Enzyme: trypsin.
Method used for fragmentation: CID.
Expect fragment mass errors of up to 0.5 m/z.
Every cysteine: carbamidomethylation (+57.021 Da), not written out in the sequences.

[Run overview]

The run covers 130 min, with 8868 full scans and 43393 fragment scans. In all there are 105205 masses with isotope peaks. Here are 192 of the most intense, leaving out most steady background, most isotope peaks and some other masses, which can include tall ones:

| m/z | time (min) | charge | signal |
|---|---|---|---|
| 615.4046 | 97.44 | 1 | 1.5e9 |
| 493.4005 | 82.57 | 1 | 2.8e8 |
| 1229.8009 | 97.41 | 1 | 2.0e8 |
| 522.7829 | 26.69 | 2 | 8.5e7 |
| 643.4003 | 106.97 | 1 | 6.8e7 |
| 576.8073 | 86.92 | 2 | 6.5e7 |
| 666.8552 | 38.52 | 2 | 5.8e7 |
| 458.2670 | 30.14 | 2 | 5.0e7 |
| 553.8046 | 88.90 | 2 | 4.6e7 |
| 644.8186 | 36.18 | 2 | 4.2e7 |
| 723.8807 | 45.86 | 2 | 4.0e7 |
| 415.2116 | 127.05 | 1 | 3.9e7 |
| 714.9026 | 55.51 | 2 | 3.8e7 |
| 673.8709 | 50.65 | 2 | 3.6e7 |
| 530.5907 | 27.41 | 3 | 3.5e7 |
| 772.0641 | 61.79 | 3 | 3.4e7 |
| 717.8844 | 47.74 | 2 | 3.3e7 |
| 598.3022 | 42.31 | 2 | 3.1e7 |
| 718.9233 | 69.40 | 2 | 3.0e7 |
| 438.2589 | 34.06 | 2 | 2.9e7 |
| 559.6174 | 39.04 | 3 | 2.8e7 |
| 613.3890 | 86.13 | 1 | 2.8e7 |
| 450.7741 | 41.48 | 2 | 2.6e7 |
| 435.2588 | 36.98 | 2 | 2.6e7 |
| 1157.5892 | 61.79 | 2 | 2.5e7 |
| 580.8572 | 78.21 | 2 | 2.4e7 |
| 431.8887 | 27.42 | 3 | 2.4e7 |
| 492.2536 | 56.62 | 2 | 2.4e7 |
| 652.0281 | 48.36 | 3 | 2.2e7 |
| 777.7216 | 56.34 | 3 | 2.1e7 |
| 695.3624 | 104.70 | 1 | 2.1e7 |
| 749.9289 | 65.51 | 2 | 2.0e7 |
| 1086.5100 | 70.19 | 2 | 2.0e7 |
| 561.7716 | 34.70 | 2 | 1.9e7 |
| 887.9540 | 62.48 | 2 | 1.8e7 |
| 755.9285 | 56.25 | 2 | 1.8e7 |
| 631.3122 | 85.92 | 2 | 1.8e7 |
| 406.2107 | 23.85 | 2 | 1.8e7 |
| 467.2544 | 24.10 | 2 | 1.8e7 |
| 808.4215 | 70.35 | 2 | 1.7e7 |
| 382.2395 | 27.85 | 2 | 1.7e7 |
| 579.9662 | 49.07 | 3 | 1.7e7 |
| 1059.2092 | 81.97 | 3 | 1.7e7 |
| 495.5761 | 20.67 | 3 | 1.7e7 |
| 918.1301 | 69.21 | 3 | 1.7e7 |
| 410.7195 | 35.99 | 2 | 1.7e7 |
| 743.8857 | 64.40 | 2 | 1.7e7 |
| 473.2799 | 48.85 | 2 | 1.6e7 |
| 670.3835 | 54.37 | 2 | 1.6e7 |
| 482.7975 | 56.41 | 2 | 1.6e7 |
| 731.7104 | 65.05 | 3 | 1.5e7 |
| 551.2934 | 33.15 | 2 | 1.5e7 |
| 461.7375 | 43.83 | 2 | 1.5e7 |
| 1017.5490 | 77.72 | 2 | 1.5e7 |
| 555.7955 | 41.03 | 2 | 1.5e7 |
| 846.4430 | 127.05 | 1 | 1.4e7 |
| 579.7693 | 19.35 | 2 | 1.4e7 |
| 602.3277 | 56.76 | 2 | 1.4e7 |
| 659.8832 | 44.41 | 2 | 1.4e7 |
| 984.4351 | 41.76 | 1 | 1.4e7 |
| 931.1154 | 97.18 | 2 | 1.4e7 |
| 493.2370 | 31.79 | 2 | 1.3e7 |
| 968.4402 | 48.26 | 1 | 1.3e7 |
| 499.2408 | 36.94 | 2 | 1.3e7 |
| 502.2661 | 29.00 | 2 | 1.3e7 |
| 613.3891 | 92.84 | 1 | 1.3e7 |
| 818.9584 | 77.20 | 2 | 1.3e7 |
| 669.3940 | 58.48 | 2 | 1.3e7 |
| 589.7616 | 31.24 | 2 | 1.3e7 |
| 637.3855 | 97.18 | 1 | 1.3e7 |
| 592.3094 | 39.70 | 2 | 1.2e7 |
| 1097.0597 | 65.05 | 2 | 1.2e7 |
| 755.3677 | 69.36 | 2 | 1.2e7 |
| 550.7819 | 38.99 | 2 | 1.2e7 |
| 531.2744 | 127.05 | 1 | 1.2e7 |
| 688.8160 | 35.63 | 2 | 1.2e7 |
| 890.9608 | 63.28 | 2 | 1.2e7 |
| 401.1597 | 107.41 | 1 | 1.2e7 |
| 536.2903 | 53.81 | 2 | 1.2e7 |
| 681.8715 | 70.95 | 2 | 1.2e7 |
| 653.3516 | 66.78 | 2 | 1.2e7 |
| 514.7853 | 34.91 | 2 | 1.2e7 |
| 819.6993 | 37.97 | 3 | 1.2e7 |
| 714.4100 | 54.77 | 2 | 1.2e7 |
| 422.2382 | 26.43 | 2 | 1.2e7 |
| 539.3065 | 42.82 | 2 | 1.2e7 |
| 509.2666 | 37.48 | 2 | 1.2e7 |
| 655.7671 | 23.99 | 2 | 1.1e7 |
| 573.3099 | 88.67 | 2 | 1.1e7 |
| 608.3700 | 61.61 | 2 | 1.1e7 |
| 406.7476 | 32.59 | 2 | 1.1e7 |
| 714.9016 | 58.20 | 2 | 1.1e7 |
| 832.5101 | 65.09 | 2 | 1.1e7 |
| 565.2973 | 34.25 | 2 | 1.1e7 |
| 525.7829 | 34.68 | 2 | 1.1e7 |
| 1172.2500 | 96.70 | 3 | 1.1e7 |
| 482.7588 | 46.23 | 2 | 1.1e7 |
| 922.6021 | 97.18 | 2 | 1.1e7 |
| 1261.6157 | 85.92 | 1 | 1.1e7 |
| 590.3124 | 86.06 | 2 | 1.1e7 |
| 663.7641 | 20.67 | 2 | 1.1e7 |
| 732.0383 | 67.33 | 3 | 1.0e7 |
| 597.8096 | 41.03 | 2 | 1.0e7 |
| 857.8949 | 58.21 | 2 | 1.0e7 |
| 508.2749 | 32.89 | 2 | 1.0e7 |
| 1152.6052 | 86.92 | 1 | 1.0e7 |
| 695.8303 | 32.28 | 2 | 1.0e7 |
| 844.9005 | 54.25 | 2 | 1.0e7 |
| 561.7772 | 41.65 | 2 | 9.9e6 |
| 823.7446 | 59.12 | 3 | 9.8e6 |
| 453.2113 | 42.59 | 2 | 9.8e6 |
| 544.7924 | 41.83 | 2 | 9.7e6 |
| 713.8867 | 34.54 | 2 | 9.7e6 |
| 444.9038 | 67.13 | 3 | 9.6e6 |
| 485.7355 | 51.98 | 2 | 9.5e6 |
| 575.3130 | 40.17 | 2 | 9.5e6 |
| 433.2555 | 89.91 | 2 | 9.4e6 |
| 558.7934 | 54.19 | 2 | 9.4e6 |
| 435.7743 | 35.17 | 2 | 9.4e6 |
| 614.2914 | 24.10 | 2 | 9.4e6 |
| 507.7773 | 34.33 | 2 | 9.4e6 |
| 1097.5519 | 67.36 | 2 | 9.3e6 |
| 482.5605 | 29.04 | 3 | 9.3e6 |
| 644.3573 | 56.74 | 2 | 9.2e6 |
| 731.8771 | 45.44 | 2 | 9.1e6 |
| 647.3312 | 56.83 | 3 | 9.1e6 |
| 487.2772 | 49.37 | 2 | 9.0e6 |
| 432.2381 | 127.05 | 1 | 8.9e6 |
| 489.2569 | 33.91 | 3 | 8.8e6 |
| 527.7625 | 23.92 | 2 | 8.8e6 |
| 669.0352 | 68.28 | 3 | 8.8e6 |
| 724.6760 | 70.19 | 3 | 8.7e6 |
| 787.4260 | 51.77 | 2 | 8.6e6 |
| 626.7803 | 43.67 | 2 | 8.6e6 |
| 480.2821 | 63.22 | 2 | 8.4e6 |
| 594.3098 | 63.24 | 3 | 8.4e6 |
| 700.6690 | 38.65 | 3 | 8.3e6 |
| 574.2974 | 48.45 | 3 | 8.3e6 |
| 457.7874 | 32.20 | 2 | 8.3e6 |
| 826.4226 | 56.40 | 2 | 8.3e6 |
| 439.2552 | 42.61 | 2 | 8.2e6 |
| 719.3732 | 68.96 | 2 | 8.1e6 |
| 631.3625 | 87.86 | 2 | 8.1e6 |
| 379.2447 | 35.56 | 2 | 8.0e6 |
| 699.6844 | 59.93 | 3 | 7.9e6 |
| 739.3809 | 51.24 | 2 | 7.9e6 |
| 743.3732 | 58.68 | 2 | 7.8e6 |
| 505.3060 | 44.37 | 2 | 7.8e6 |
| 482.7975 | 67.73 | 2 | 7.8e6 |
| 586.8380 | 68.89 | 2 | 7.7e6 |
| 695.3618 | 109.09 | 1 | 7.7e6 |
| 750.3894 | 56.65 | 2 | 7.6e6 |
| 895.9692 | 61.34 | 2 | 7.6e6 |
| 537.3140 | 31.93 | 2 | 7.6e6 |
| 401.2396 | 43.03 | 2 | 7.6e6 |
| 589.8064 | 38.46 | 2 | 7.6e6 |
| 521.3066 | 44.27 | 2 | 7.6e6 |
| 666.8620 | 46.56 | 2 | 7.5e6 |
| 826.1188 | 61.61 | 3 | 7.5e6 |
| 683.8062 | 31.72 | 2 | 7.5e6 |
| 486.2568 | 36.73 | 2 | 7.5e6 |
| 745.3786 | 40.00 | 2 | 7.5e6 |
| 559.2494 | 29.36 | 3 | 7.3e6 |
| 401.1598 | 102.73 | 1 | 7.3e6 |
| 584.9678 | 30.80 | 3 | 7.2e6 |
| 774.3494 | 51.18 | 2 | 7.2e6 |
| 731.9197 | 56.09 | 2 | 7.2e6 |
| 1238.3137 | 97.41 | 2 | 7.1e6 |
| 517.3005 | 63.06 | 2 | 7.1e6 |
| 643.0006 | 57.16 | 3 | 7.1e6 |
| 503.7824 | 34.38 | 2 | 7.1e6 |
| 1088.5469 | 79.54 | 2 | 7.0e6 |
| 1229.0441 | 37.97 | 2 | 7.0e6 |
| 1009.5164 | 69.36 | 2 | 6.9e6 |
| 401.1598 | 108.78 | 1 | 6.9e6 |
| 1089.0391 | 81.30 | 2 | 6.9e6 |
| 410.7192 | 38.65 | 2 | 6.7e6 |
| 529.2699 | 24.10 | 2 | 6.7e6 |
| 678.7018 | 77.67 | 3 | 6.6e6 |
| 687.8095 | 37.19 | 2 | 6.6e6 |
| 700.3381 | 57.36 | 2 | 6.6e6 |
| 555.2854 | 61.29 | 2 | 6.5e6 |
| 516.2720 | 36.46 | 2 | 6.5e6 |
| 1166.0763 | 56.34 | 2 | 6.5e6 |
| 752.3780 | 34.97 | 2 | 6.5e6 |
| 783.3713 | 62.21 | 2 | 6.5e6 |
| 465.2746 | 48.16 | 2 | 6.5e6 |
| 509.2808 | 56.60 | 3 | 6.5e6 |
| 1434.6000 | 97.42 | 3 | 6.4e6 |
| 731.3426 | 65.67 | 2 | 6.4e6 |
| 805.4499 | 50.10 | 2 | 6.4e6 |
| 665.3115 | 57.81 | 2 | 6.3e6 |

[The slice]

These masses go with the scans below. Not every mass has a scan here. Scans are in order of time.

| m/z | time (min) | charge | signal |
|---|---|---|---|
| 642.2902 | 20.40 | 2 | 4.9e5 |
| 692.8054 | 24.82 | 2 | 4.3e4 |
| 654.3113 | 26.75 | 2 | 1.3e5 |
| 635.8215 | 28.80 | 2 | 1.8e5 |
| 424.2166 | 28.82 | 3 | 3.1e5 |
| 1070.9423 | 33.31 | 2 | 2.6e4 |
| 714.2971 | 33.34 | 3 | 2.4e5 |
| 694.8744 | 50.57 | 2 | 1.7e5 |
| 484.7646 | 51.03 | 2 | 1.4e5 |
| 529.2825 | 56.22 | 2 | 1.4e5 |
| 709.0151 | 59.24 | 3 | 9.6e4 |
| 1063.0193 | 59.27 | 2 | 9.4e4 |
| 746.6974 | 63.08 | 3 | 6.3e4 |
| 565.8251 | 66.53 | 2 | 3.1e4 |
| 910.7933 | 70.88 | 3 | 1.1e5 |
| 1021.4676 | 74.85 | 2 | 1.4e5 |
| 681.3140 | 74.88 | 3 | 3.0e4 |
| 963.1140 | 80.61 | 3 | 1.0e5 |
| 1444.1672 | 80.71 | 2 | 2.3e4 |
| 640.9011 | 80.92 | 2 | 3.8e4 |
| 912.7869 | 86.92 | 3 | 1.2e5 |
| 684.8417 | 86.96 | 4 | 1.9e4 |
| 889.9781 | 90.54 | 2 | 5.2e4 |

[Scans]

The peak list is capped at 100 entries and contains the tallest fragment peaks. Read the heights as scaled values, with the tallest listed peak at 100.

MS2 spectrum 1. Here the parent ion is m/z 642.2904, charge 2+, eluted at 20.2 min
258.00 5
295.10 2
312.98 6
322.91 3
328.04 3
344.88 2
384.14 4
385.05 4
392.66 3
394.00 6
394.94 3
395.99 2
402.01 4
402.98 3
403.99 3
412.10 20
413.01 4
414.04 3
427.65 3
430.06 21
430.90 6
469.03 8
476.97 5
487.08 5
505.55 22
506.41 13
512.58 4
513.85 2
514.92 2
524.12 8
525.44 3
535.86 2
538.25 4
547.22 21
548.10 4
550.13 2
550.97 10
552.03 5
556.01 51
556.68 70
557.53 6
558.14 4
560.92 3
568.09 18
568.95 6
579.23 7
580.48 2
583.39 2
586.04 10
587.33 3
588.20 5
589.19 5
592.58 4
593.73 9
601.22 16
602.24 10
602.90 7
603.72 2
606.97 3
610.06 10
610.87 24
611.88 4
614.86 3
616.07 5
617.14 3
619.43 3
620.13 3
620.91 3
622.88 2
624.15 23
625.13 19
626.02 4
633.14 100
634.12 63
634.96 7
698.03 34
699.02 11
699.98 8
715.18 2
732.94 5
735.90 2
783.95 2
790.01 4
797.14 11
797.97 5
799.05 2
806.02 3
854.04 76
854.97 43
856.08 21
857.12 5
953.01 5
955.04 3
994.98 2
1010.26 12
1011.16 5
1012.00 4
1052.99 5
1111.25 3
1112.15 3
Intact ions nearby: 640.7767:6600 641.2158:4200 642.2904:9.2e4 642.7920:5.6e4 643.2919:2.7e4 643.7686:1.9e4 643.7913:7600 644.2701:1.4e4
Peak annotations:
- 403.99: y3 +NDR
- 550.97: y4 +M[Oxidation]
- 698.03: y5 +M[Oxidation]
- 797.14: y6 +V
- 854.04: y7 +G
- 1010.26: y9 +GV
- 505.55: y9++
- 1111.25: y10 +T
- 556.68: y10++
- 430.06: b5
- 487.08: b6 +G
- 586.04: b7 +V
- 547.22: y10-H2O++
- 312.98: b4-H2O
- 412.10: b5-H2O
- 469.03: b6-H2O
- 568.09: b7-H2O
- 715.18: b8-H2O
- 402.01: a5
- 633.14: p-H2O++
- 413.01: b5-H2O M+1
- 430.90: b5 M+1
- 552.03: y4 M+1
- 568.95: b7-H2O M+1
- 699.02: y5 M+1
- 797.97: y6 M+1
- 854.97: y7 M+1
- 1011.16: y9 M+1
- 1112.15: y10 M+1
Call: TATGVGVM[Oxidation]M[Oxidation]NDR (confidence 99%)

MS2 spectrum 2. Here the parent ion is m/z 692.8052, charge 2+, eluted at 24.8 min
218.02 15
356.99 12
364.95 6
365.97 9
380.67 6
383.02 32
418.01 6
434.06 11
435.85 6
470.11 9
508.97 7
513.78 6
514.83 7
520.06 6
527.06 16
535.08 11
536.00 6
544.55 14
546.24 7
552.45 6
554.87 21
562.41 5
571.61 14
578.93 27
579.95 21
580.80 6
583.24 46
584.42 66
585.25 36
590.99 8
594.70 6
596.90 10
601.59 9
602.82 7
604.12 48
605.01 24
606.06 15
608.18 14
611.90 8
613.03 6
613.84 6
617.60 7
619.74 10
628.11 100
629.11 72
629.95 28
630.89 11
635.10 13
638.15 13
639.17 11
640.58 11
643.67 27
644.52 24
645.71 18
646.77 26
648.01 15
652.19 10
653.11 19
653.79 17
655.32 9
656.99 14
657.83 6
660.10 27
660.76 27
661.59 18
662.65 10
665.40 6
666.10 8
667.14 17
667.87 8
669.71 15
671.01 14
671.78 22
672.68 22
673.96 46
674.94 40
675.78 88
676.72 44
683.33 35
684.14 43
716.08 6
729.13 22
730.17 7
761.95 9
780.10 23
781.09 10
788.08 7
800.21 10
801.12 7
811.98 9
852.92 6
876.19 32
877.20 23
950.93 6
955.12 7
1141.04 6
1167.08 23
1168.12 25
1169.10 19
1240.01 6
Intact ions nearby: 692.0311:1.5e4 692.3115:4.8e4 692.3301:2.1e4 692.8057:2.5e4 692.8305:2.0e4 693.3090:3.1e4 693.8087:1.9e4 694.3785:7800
Peak annotations:
- 218.02: y2 +AK
- 434.06: y4 +TD
- 535.08: y5 +T
- 876.19: y8 +FGH
- 584.42: b10++
- 655.32: y6-NH3
- 638.15: b5-H2O
- 684.14: p-H2O++
- 877.20: y8 M+1
Call: SEYEFGHTTDAK (confidence 90%)

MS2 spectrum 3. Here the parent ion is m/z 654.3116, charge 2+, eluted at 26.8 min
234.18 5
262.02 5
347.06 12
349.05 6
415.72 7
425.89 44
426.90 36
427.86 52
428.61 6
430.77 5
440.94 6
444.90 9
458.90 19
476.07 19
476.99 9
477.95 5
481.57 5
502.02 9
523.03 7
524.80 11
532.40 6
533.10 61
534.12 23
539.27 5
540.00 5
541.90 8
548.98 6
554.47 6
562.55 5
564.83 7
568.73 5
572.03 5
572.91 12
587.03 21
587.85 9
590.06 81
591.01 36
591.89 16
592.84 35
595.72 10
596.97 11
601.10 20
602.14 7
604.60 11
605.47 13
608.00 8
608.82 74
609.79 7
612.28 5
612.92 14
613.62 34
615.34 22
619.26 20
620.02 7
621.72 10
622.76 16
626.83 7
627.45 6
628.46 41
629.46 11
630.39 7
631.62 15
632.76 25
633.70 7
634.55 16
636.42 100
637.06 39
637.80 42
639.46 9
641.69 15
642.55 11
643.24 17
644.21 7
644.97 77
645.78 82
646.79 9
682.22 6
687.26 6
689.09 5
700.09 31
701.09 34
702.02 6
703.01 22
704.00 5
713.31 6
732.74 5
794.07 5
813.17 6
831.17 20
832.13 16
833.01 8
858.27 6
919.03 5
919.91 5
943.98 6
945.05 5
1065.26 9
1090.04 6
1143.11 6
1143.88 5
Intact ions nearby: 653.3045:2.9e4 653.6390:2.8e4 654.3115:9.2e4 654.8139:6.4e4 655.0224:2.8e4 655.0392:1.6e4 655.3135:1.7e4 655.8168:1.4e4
Peak annotations:
- 347.06: y3 +EAK
- 476.07: y4 +E
- 590.06: y5 +N
- 703.01: y6 +I
- 831.17: y7 +Q
- 1065.26: y9 +SM[Oxidation]
- 533.10: y9++
- 572.03: y5-H2O
- 813.17: y7-H2O
- 587.03: b5-H2O
- 700.09: b6-H2O
- 458.90: b4-H2O or y4-NH3
- 644.97: p-H2O++
- 587.85: b5-H2O M+1
- 591.01: y5 M+1
- 704.00: y6 M+1
Call: ELSM[Oxidation]QINEEAK (confidence 99%)

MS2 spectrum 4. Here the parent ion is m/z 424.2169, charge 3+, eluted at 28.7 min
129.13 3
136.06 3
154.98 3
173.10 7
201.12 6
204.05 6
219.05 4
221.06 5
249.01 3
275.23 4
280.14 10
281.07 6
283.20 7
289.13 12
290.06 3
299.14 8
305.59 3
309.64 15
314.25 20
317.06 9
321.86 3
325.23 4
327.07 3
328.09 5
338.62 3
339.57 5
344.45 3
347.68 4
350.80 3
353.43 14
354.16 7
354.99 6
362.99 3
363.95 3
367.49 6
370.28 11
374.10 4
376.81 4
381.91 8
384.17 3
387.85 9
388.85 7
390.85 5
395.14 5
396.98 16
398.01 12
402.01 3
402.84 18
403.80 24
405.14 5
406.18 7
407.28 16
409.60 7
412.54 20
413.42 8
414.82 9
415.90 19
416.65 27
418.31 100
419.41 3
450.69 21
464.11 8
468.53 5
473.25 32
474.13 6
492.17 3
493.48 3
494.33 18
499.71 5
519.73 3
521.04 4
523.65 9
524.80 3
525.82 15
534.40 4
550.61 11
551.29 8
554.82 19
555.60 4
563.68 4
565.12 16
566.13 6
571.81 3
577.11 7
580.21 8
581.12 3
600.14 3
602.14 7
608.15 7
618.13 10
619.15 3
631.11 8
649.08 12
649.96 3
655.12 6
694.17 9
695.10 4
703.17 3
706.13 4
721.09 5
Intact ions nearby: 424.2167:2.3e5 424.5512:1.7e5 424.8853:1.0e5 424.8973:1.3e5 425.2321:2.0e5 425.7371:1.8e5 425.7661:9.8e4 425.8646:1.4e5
Peak annotations:
- 204.05: y2 +GK
- 317.06: y3 +L
- 405.14: b3 +M[Oxidation]KE
- 289.13: b5++ +TA
- 280.14: b5-H2O++
- 418.31: p-H2O+++
Call: M[Oxidation]KETAETFLGK (confidence 90%)

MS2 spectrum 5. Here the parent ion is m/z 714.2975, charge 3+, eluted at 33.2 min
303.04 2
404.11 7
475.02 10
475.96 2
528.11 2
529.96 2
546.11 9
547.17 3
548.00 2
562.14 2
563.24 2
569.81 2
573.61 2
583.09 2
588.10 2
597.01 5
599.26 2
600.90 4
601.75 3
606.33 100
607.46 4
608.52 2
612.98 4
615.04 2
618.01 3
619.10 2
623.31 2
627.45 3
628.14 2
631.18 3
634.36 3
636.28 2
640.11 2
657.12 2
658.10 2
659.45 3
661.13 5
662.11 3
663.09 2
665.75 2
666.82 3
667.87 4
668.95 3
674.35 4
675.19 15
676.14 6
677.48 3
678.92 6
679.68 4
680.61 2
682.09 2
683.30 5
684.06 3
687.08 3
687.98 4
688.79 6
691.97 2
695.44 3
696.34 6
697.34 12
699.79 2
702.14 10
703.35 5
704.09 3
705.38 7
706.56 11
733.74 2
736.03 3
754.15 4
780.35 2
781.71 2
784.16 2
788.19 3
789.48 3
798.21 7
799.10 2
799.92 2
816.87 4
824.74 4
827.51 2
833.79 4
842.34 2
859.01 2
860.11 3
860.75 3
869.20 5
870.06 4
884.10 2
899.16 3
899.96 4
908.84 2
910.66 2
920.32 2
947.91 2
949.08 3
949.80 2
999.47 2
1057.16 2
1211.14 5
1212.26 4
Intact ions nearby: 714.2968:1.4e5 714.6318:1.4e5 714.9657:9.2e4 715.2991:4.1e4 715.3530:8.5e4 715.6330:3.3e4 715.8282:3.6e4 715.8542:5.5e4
Peak annotations:
- 303.04: y2 +QR
- 404.11: y3 +T
- 475.02: y4 +A
- 675.19: y6 +EA
- 702.14: b6
- 798.21: b13++
- 869.20: b15++ +AA
- 546.11: y5 or a5
- 475.96: y4 M+1
- 676.14: y6 M+1
Call: EDVDDKDCSECIEAATQR (confidence 99%)

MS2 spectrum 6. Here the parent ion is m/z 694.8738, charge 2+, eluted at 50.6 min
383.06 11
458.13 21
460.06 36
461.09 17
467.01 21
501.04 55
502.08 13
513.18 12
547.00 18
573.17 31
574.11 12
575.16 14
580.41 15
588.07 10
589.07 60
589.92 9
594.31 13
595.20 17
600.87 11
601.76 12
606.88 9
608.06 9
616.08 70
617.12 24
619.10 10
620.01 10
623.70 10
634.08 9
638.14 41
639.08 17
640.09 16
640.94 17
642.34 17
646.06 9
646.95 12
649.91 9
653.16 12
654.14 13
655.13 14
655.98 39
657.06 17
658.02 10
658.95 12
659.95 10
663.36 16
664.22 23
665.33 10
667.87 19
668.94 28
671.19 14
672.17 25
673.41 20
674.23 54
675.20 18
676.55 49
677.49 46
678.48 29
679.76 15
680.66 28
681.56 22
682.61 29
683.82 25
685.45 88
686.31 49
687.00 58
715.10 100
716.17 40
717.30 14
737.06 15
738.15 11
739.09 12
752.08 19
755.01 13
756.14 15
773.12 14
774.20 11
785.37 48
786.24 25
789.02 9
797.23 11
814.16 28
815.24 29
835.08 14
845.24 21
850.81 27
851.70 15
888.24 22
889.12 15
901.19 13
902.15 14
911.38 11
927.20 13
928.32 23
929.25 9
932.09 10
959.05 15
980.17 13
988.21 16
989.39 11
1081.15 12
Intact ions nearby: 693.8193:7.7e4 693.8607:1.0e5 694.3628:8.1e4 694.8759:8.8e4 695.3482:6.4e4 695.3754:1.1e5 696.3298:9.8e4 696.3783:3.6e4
Peak annotations:
- 501.04: y4
- 616.08: y5 +D
- 715.10: y6 +V
- 814.16: y7 +V
- 901.19: y8 +S
- 988.21: y9 +S
- 575.16: b6
- 674.23: b7 +V
- 773.12: b8 +V
- 888.24: b9 +D
- 383.06: b4-H2O
- 685.45: p-H2O++
- 502.08: y4 M+1
- 617.12: y5 M+1
- 675.20: b7 M+1
- 716.17: y6 M+1
- 889.12: b9 M+1
- 989.39: y9 M+1
Call: SLSISSVVDPQTR (confidence 99%)

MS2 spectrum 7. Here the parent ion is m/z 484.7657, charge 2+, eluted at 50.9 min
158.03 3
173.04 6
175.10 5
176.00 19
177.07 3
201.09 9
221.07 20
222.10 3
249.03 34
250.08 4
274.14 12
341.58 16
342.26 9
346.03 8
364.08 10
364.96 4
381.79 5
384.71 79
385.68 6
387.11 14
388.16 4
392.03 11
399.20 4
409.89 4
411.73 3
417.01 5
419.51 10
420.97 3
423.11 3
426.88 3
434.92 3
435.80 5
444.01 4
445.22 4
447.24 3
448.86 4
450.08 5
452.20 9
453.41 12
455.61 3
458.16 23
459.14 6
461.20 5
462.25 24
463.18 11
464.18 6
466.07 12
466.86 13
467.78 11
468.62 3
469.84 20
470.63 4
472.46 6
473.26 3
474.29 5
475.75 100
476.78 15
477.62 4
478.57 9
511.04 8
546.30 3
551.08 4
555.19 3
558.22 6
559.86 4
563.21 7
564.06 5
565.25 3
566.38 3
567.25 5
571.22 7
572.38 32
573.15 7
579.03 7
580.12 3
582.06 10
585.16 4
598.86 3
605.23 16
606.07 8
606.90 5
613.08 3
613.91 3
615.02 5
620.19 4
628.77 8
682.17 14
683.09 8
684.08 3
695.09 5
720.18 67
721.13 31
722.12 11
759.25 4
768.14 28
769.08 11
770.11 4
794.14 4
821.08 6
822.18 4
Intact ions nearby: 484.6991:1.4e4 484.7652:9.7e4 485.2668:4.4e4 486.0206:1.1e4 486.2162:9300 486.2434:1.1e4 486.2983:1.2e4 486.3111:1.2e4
Peak annotations:
- 274.14: y2 +VR
- 387.11: y3 +L
- 458.16: y4 +A
- 605.23: y5 +F
- 720.18: y6 +D
- 249.03: b2 +FT
- 364.08: b3 +D
- 511.04: b4 +F
- 582.06: b5 +A
- 346.03: b3-H2O
- 221.07: a2
- 475.75: p-H2O++
- 388.16: y3 M+1
- 459.14: y4 M+1
- 606.07: y5 M+1
- 721.13: y6 M+1
Call: FTDFALVR (confidence 99%)

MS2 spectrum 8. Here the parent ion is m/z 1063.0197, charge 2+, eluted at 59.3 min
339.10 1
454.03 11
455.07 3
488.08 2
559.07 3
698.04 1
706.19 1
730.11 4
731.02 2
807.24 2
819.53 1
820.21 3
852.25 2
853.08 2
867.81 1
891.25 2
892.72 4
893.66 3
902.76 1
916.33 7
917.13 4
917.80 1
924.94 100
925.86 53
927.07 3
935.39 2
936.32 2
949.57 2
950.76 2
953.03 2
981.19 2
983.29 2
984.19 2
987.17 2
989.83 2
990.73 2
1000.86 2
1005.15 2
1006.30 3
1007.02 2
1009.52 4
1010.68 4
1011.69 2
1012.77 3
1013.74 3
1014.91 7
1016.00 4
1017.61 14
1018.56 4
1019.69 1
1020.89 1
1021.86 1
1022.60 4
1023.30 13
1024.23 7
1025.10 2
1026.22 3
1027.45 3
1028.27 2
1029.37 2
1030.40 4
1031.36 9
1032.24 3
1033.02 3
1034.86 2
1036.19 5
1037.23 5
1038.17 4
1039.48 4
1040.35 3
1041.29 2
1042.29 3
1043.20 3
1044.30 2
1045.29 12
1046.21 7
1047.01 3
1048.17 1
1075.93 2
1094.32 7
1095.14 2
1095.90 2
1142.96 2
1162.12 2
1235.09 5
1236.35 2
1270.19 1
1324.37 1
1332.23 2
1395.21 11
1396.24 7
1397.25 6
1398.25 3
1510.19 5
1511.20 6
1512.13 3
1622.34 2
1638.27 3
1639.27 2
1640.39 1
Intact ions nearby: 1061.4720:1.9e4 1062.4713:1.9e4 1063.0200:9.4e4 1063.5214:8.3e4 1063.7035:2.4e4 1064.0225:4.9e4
Peak annotations:
- 488.08: y4
- 559.07: y5 +A
- 1395.21: y12
- 1638.27: y14 +QD
- 924.94: y16++ +PI
- 1006.30: y17++ +Y
- 730.11: b6
- 731.02: b6 M+1
- 1396.24: y12 M+1
- 1639.27: y14 M+1
Call: LYPIQDPTM[Oxidation]DQTFANNLK (confidence 99%)

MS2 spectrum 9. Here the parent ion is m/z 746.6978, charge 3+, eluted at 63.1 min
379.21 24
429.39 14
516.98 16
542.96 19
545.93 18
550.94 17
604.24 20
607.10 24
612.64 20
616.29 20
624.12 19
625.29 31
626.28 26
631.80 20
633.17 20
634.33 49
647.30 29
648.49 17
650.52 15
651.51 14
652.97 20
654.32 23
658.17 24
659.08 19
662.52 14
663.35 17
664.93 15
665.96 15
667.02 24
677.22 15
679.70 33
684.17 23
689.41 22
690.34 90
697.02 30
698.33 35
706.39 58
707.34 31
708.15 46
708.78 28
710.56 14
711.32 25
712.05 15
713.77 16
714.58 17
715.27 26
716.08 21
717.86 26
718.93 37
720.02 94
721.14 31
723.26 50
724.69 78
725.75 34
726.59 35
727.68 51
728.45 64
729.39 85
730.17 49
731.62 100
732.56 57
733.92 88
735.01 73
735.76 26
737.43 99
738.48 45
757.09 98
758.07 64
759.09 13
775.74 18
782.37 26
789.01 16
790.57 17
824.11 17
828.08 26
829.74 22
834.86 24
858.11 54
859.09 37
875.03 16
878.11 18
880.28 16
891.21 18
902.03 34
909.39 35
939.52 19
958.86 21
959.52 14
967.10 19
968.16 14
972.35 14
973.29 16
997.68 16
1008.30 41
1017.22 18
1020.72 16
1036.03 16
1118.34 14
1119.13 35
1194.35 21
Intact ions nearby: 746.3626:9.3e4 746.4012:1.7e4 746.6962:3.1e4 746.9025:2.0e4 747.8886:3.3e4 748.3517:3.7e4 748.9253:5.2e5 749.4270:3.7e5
Peak annotations: -
Call: unidentified

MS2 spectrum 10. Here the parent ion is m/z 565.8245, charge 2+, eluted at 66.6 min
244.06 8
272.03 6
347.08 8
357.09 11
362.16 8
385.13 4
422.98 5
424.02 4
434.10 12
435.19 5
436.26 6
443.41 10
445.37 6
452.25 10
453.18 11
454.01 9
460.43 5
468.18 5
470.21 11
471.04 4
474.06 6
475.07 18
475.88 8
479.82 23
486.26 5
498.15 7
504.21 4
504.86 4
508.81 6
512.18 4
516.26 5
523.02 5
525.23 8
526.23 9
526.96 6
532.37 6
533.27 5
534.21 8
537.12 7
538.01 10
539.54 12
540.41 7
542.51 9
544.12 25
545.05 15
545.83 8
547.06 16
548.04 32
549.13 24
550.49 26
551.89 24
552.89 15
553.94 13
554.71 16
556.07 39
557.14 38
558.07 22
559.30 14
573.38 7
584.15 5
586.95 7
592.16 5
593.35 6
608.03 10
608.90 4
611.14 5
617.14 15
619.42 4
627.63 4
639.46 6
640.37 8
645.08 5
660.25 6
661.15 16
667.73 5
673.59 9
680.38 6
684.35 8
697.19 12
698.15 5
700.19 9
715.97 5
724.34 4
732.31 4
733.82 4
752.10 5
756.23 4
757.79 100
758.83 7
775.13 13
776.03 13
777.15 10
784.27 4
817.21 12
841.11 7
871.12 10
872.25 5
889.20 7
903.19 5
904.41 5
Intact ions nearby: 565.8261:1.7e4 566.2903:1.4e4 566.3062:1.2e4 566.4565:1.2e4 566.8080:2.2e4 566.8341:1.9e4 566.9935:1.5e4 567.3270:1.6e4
Peak annotations:
- 347.08: y3 +SIK
- 434.10: y4 +S
- 547.06: y5 +I
- 660.25: y6 +L
- 775.13: y7 +D
- 452.25: y8++ +Q
- 584.15: b6
- 697.19: b7 +I
- 784.27: b8 +S
- 871.12: b9 +S
- 698.15: b7 M+1
- 872.25: b9 M+1
Call: GGIQDLISSIK (confidence 95%)

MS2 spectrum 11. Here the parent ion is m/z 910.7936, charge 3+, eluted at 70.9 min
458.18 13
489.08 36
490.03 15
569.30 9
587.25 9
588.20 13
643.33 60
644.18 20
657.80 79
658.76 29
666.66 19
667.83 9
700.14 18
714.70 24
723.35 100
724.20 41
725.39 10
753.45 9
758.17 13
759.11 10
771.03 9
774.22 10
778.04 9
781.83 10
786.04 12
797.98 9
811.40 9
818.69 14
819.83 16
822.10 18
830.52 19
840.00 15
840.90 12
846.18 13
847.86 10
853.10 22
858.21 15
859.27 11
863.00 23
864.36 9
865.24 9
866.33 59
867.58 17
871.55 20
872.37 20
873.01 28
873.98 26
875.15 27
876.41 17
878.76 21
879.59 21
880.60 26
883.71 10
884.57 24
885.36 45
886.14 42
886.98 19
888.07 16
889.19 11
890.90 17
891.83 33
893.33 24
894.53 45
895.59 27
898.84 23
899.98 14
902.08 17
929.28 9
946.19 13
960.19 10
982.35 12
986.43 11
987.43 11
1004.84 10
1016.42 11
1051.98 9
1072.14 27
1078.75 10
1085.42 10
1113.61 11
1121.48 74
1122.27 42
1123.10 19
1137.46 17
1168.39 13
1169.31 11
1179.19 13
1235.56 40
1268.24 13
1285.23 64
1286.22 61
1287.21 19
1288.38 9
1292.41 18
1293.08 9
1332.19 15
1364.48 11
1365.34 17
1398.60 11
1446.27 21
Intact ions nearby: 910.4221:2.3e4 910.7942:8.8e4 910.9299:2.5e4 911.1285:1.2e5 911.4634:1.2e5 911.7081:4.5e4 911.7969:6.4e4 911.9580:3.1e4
Peak annotations:
- 489.08: y4
- 588.20: y5 +V
- 758.17: y7 +GL
- 873.01: y8 +D
- 960.19: y9 +S
- 1285.23: y12 +PVE
- 643.33: y12++
- 840.00: b7
- 1332.19: b11
- 666.66: b11++
- 723.35: b12++ +L
- 929.28: b16++
- 1121.48: b20++
- 1235.56: b22++ +DL
- 1292.41: b23++ +N
- 822.10: b7-H2O
- 490.03: y4 M+1
- 1286.22: y12 M+1
Call: HLQQEGFEVTYLPVESDGLVDLNK (confidence 99%)

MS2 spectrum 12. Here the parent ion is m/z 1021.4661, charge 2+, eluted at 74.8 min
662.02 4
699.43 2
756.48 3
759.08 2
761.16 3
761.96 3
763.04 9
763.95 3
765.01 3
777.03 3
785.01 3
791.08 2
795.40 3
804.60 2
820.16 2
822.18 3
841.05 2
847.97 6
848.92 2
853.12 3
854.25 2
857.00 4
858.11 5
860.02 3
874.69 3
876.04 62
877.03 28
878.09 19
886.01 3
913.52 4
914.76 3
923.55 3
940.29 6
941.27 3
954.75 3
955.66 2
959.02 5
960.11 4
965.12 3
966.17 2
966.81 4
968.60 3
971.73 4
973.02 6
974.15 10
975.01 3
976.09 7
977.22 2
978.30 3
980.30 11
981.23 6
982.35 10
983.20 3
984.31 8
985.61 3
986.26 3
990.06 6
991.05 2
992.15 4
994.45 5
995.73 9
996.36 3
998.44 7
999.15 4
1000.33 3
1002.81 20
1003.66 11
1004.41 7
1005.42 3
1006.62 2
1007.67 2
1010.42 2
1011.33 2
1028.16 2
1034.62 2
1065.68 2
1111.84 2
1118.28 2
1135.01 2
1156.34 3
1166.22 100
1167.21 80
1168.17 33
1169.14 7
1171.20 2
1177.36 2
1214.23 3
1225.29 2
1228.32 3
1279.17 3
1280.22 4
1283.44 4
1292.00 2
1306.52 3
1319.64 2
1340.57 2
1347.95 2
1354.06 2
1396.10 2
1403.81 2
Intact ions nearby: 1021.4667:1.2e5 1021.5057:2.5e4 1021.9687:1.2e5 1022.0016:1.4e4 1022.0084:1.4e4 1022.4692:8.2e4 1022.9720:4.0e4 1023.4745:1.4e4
Peak annotations:
- 853.12: y7
- 940.29: y8 +S
- 1166.22: y10 +PE
- 763.04: b6
- 876.04: b7 +I
- 858.11: b7-H2O
- 1171.20: b10-H2O
- 763.95: b6 M+1
- 854.25: y7 M+1
- 877.03: b7 M+1
- 941.27: y8 M+1
- 1167.21: y10 M+1
Call: DVDCCLIPESPFYLEGK (confidence 90%)

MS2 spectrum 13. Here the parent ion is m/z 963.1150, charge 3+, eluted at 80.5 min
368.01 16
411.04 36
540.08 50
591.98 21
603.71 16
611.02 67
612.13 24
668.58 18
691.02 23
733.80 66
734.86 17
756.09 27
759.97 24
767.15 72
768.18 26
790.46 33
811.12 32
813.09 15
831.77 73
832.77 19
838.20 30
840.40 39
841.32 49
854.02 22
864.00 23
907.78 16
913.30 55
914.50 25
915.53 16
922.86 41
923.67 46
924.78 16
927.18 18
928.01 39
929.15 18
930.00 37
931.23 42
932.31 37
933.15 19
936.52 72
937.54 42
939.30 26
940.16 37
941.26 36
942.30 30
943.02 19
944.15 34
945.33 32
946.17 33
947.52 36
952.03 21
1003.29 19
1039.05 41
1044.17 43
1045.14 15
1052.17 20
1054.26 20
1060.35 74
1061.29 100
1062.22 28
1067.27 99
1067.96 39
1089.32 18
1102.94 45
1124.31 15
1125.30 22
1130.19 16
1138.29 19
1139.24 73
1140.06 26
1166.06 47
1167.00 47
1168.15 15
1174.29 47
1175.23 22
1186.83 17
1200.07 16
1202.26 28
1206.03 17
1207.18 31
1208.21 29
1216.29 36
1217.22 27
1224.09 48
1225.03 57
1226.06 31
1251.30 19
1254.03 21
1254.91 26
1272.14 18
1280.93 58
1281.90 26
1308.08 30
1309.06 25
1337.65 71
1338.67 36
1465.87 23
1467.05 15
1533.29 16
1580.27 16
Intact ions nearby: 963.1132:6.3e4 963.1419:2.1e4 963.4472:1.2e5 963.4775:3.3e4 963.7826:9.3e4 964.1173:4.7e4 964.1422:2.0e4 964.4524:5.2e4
Peak annotations:
- 411.04: y3 +YTK
- 540.08: y4 +E
- 611.02: y5 +A
- 767.15: y7 +GV
- 930.00: y8 +Y
- 1044.17: y9 +N
- 1207.18: y10 +Y
- 1225.03: y21++
- 368.01: b3 +M[Oxidation]GY
- 1125.30: b10
- 733.80: b13++ +VLE
- 790.46: b14++ +L
- 1061.29: b18++
- 1089.32: b19++ +G
- 1139.24: b20++ +V
- 1174.29: b21++ +A
- 612.13: y5 M+1
- 768.18: y7 M+1
- 1045.14: y9 M+1
- 1208.21: y10 M+1
Call: M[Oxidation]GYAPEEETTVLELTYNYGVAEYTK (confidence 98%)

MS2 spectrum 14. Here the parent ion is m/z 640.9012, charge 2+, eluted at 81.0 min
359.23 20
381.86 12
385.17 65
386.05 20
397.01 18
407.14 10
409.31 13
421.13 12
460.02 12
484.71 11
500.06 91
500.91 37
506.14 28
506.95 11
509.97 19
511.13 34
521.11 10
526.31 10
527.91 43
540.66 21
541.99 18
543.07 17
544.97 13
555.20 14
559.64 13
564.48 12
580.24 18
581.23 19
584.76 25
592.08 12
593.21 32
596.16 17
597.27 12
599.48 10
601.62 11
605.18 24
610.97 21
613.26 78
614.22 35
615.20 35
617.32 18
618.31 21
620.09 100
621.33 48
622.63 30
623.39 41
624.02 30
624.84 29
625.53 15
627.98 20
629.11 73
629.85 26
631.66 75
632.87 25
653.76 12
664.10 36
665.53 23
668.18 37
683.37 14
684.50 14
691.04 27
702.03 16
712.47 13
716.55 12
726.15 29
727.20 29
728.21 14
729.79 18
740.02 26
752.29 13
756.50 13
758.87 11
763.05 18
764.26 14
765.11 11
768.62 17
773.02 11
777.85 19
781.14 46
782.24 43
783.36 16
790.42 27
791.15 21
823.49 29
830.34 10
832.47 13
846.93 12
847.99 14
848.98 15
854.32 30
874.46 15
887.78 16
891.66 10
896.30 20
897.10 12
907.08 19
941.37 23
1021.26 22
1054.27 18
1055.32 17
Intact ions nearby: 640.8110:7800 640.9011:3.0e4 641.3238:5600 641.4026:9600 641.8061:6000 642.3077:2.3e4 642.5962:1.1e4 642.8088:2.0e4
Peak annotations:
- 385.17: y3 +PLR
- 500.06: y4 +D
- 613.26: y5 +L
- 726.15: y6 +I
- 854.32: y7 +Q
- 941.37: y8 +S
- 527.91: y9++ +L
- 555.20: b5
- 668.18: b6 +I
- 781.14: b7 +L
- 896.30: b8 +D
- 631.66: p-H2O++
- 386.05: y3 M+1
- 500.91: y4 M+1
- 614.22: y5 M+1
Call: LLLSQILDPLR (confidence 90%)

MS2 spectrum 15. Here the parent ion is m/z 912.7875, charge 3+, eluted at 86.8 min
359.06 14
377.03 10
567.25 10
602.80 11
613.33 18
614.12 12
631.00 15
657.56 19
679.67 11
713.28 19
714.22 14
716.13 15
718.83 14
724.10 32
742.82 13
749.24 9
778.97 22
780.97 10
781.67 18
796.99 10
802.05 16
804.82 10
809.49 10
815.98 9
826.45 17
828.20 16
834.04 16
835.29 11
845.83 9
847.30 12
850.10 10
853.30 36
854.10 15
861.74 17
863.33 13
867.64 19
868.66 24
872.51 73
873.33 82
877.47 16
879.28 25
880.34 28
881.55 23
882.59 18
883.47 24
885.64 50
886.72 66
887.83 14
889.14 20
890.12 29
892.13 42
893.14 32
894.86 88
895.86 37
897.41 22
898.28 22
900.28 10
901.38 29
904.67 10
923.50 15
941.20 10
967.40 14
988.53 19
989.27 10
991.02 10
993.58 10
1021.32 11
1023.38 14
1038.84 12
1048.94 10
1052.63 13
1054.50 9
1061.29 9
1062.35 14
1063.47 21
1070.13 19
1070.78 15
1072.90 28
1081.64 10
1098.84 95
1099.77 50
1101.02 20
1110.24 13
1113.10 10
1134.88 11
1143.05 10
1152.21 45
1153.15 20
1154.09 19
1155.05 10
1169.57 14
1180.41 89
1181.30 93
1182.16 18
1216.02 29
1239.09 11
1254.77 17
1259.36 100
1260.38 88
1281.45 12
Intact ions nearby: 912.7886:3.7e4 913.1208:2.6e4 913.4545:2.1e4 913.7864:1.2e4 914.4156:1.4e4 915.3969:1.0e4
Peak annotations:
- 724.10: y6
- 853.30: y7 +E
- 1180.41: y10 +VDI
- 1070.78: y18++
- 1098.84: y19++ +G
- 1216.02: y21++ +AY
- 1259.36: y22++ +S
- 377.03: b4
- 778.97: b14++
- 885.64: b16++ +VD
- 1113.10: b20++
- 889.14: b8 or y23+++
- 854.10: y7 M+1
Call: AM[Oxidation]SAYGYEIVQTLIVDIEPDEHVK (confidence 99%)

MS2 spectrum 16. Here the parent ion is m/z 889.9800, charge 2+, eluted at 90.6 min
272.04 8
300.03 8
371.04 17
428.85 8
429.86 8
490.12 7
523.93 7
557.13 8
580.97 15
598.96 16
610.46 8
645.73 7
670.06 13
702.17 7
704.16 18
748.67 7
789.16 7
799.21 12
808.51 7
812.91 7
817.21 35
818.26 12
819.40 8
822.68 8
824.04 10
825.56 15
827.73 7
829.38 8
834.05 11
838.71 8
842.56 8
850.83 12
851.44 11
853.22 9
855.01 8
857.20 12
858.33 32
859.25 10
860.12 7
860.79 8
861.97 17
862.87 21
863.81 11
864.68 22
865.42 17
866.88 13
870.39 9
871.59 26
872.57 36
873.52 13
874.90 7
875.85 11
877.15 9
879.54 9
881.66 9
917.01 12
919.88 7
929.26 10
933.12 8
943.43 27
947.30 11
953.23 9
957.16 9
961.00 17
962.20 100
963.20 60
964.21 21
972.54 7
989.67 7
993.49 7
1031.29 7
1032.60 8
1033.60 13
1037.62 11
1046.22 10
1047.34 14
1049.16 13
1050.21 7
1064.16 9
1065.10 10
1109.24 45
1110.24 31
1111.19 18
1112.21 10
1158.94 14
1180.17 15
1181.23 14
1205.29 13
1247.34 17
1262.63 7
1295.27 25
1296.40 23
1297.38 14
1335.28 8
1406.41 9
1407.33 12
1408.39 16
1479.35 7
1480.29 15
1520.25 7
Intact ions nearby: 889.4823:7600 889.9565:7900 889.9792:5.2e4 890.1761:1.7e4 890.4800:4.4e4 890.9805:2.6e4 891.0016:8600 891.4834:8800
Peak annotations:
- 702.17: y6
- 865.42: y7 +Y
- 962.20: y8 +P
- 1109.24: y9 +F
- 1180.17: y10 +A
- 1295.27: y11 +D
- 1408.39: y12 +L
- 1479.35: y13 +A
- 300.03: b2 +WL
- 371.04: b3 +A
- 598.96: b5 +LD
- 670.06: b6 +A
- 817.21: b7 +F
- 580.97: b5-H2O
- 799.21: b7-H2O
- 272.04: a2
- 789.16: a7
- 818.26: b7 M+1
- 963.20: y8 M+1
- 1110.24: y9 M+1
- 1296.40: y11 M+1
Call: WLALDAFPYELIATR (confidence 99%)

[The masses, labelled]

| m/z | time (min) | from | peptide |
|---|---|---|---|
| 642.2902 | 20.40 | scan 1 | TATGVGVM[Oxidation]M[Oxidation]NDR |
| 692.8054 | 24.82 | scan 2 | SEYEFGHTTDAK |
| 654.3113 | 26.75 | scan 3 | ELSM[Oxidation]QINEEAK |
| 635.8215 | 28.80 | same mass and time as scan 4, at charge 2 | M[Oxidation]KETAETFLGK |
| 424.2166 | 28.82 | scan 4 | M[Oxidation]KETAETFLGK |
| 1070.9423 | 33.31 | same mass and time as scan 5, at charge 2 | EDVDDKDCSECIEAATQR |
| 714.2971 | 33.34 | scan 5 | EDVDDKDCSECIEAATQR |
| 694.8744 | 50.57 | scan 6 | SLSISSVVDPQTR |
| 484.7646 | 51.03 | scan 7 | FTDFALVR |
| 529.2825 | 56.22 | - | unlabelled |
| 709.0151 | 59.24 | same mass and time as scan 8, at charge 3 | LYPIQDPTM[Oxidation]DQTFANNLK |
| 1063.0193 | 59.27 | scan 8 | LYPIQDPTM[Oxidation]DQTFANNLK |
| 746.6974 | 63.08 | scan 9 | unlabelled |
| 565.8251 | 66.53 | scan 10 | GGIQDLISSIK |
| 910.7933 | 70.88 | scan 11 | HLQQEGFEVTYLPVESDGLVDLNK |
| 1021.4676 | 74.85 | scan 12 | DVDCCLIPESPFYLEGK |
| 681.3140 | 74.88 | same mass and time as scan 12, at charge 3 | DVDCCLIPESPFYLEGK |
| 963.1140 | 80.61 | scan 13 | M[Oxidation]GYAPEEETTVLELTYNYGVAEYTK |
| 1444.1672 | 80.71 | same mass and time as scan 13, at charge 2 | M[Oxidation]GYAPEEETTVLELTYNYGVAEYTK |
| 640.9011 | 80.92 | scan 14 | LLLSQILDPLR |
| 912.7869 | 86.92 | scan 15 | AM[Oxidation]SAYGYEIVQTLIVDIEPDEHVK |
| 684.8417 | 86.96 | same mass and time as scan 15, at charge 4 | AM[Oxidation]SAYGYEIVQTLIVDIEPDEHVK |
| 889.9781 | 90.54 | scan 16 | WLALDAFPYELIATR |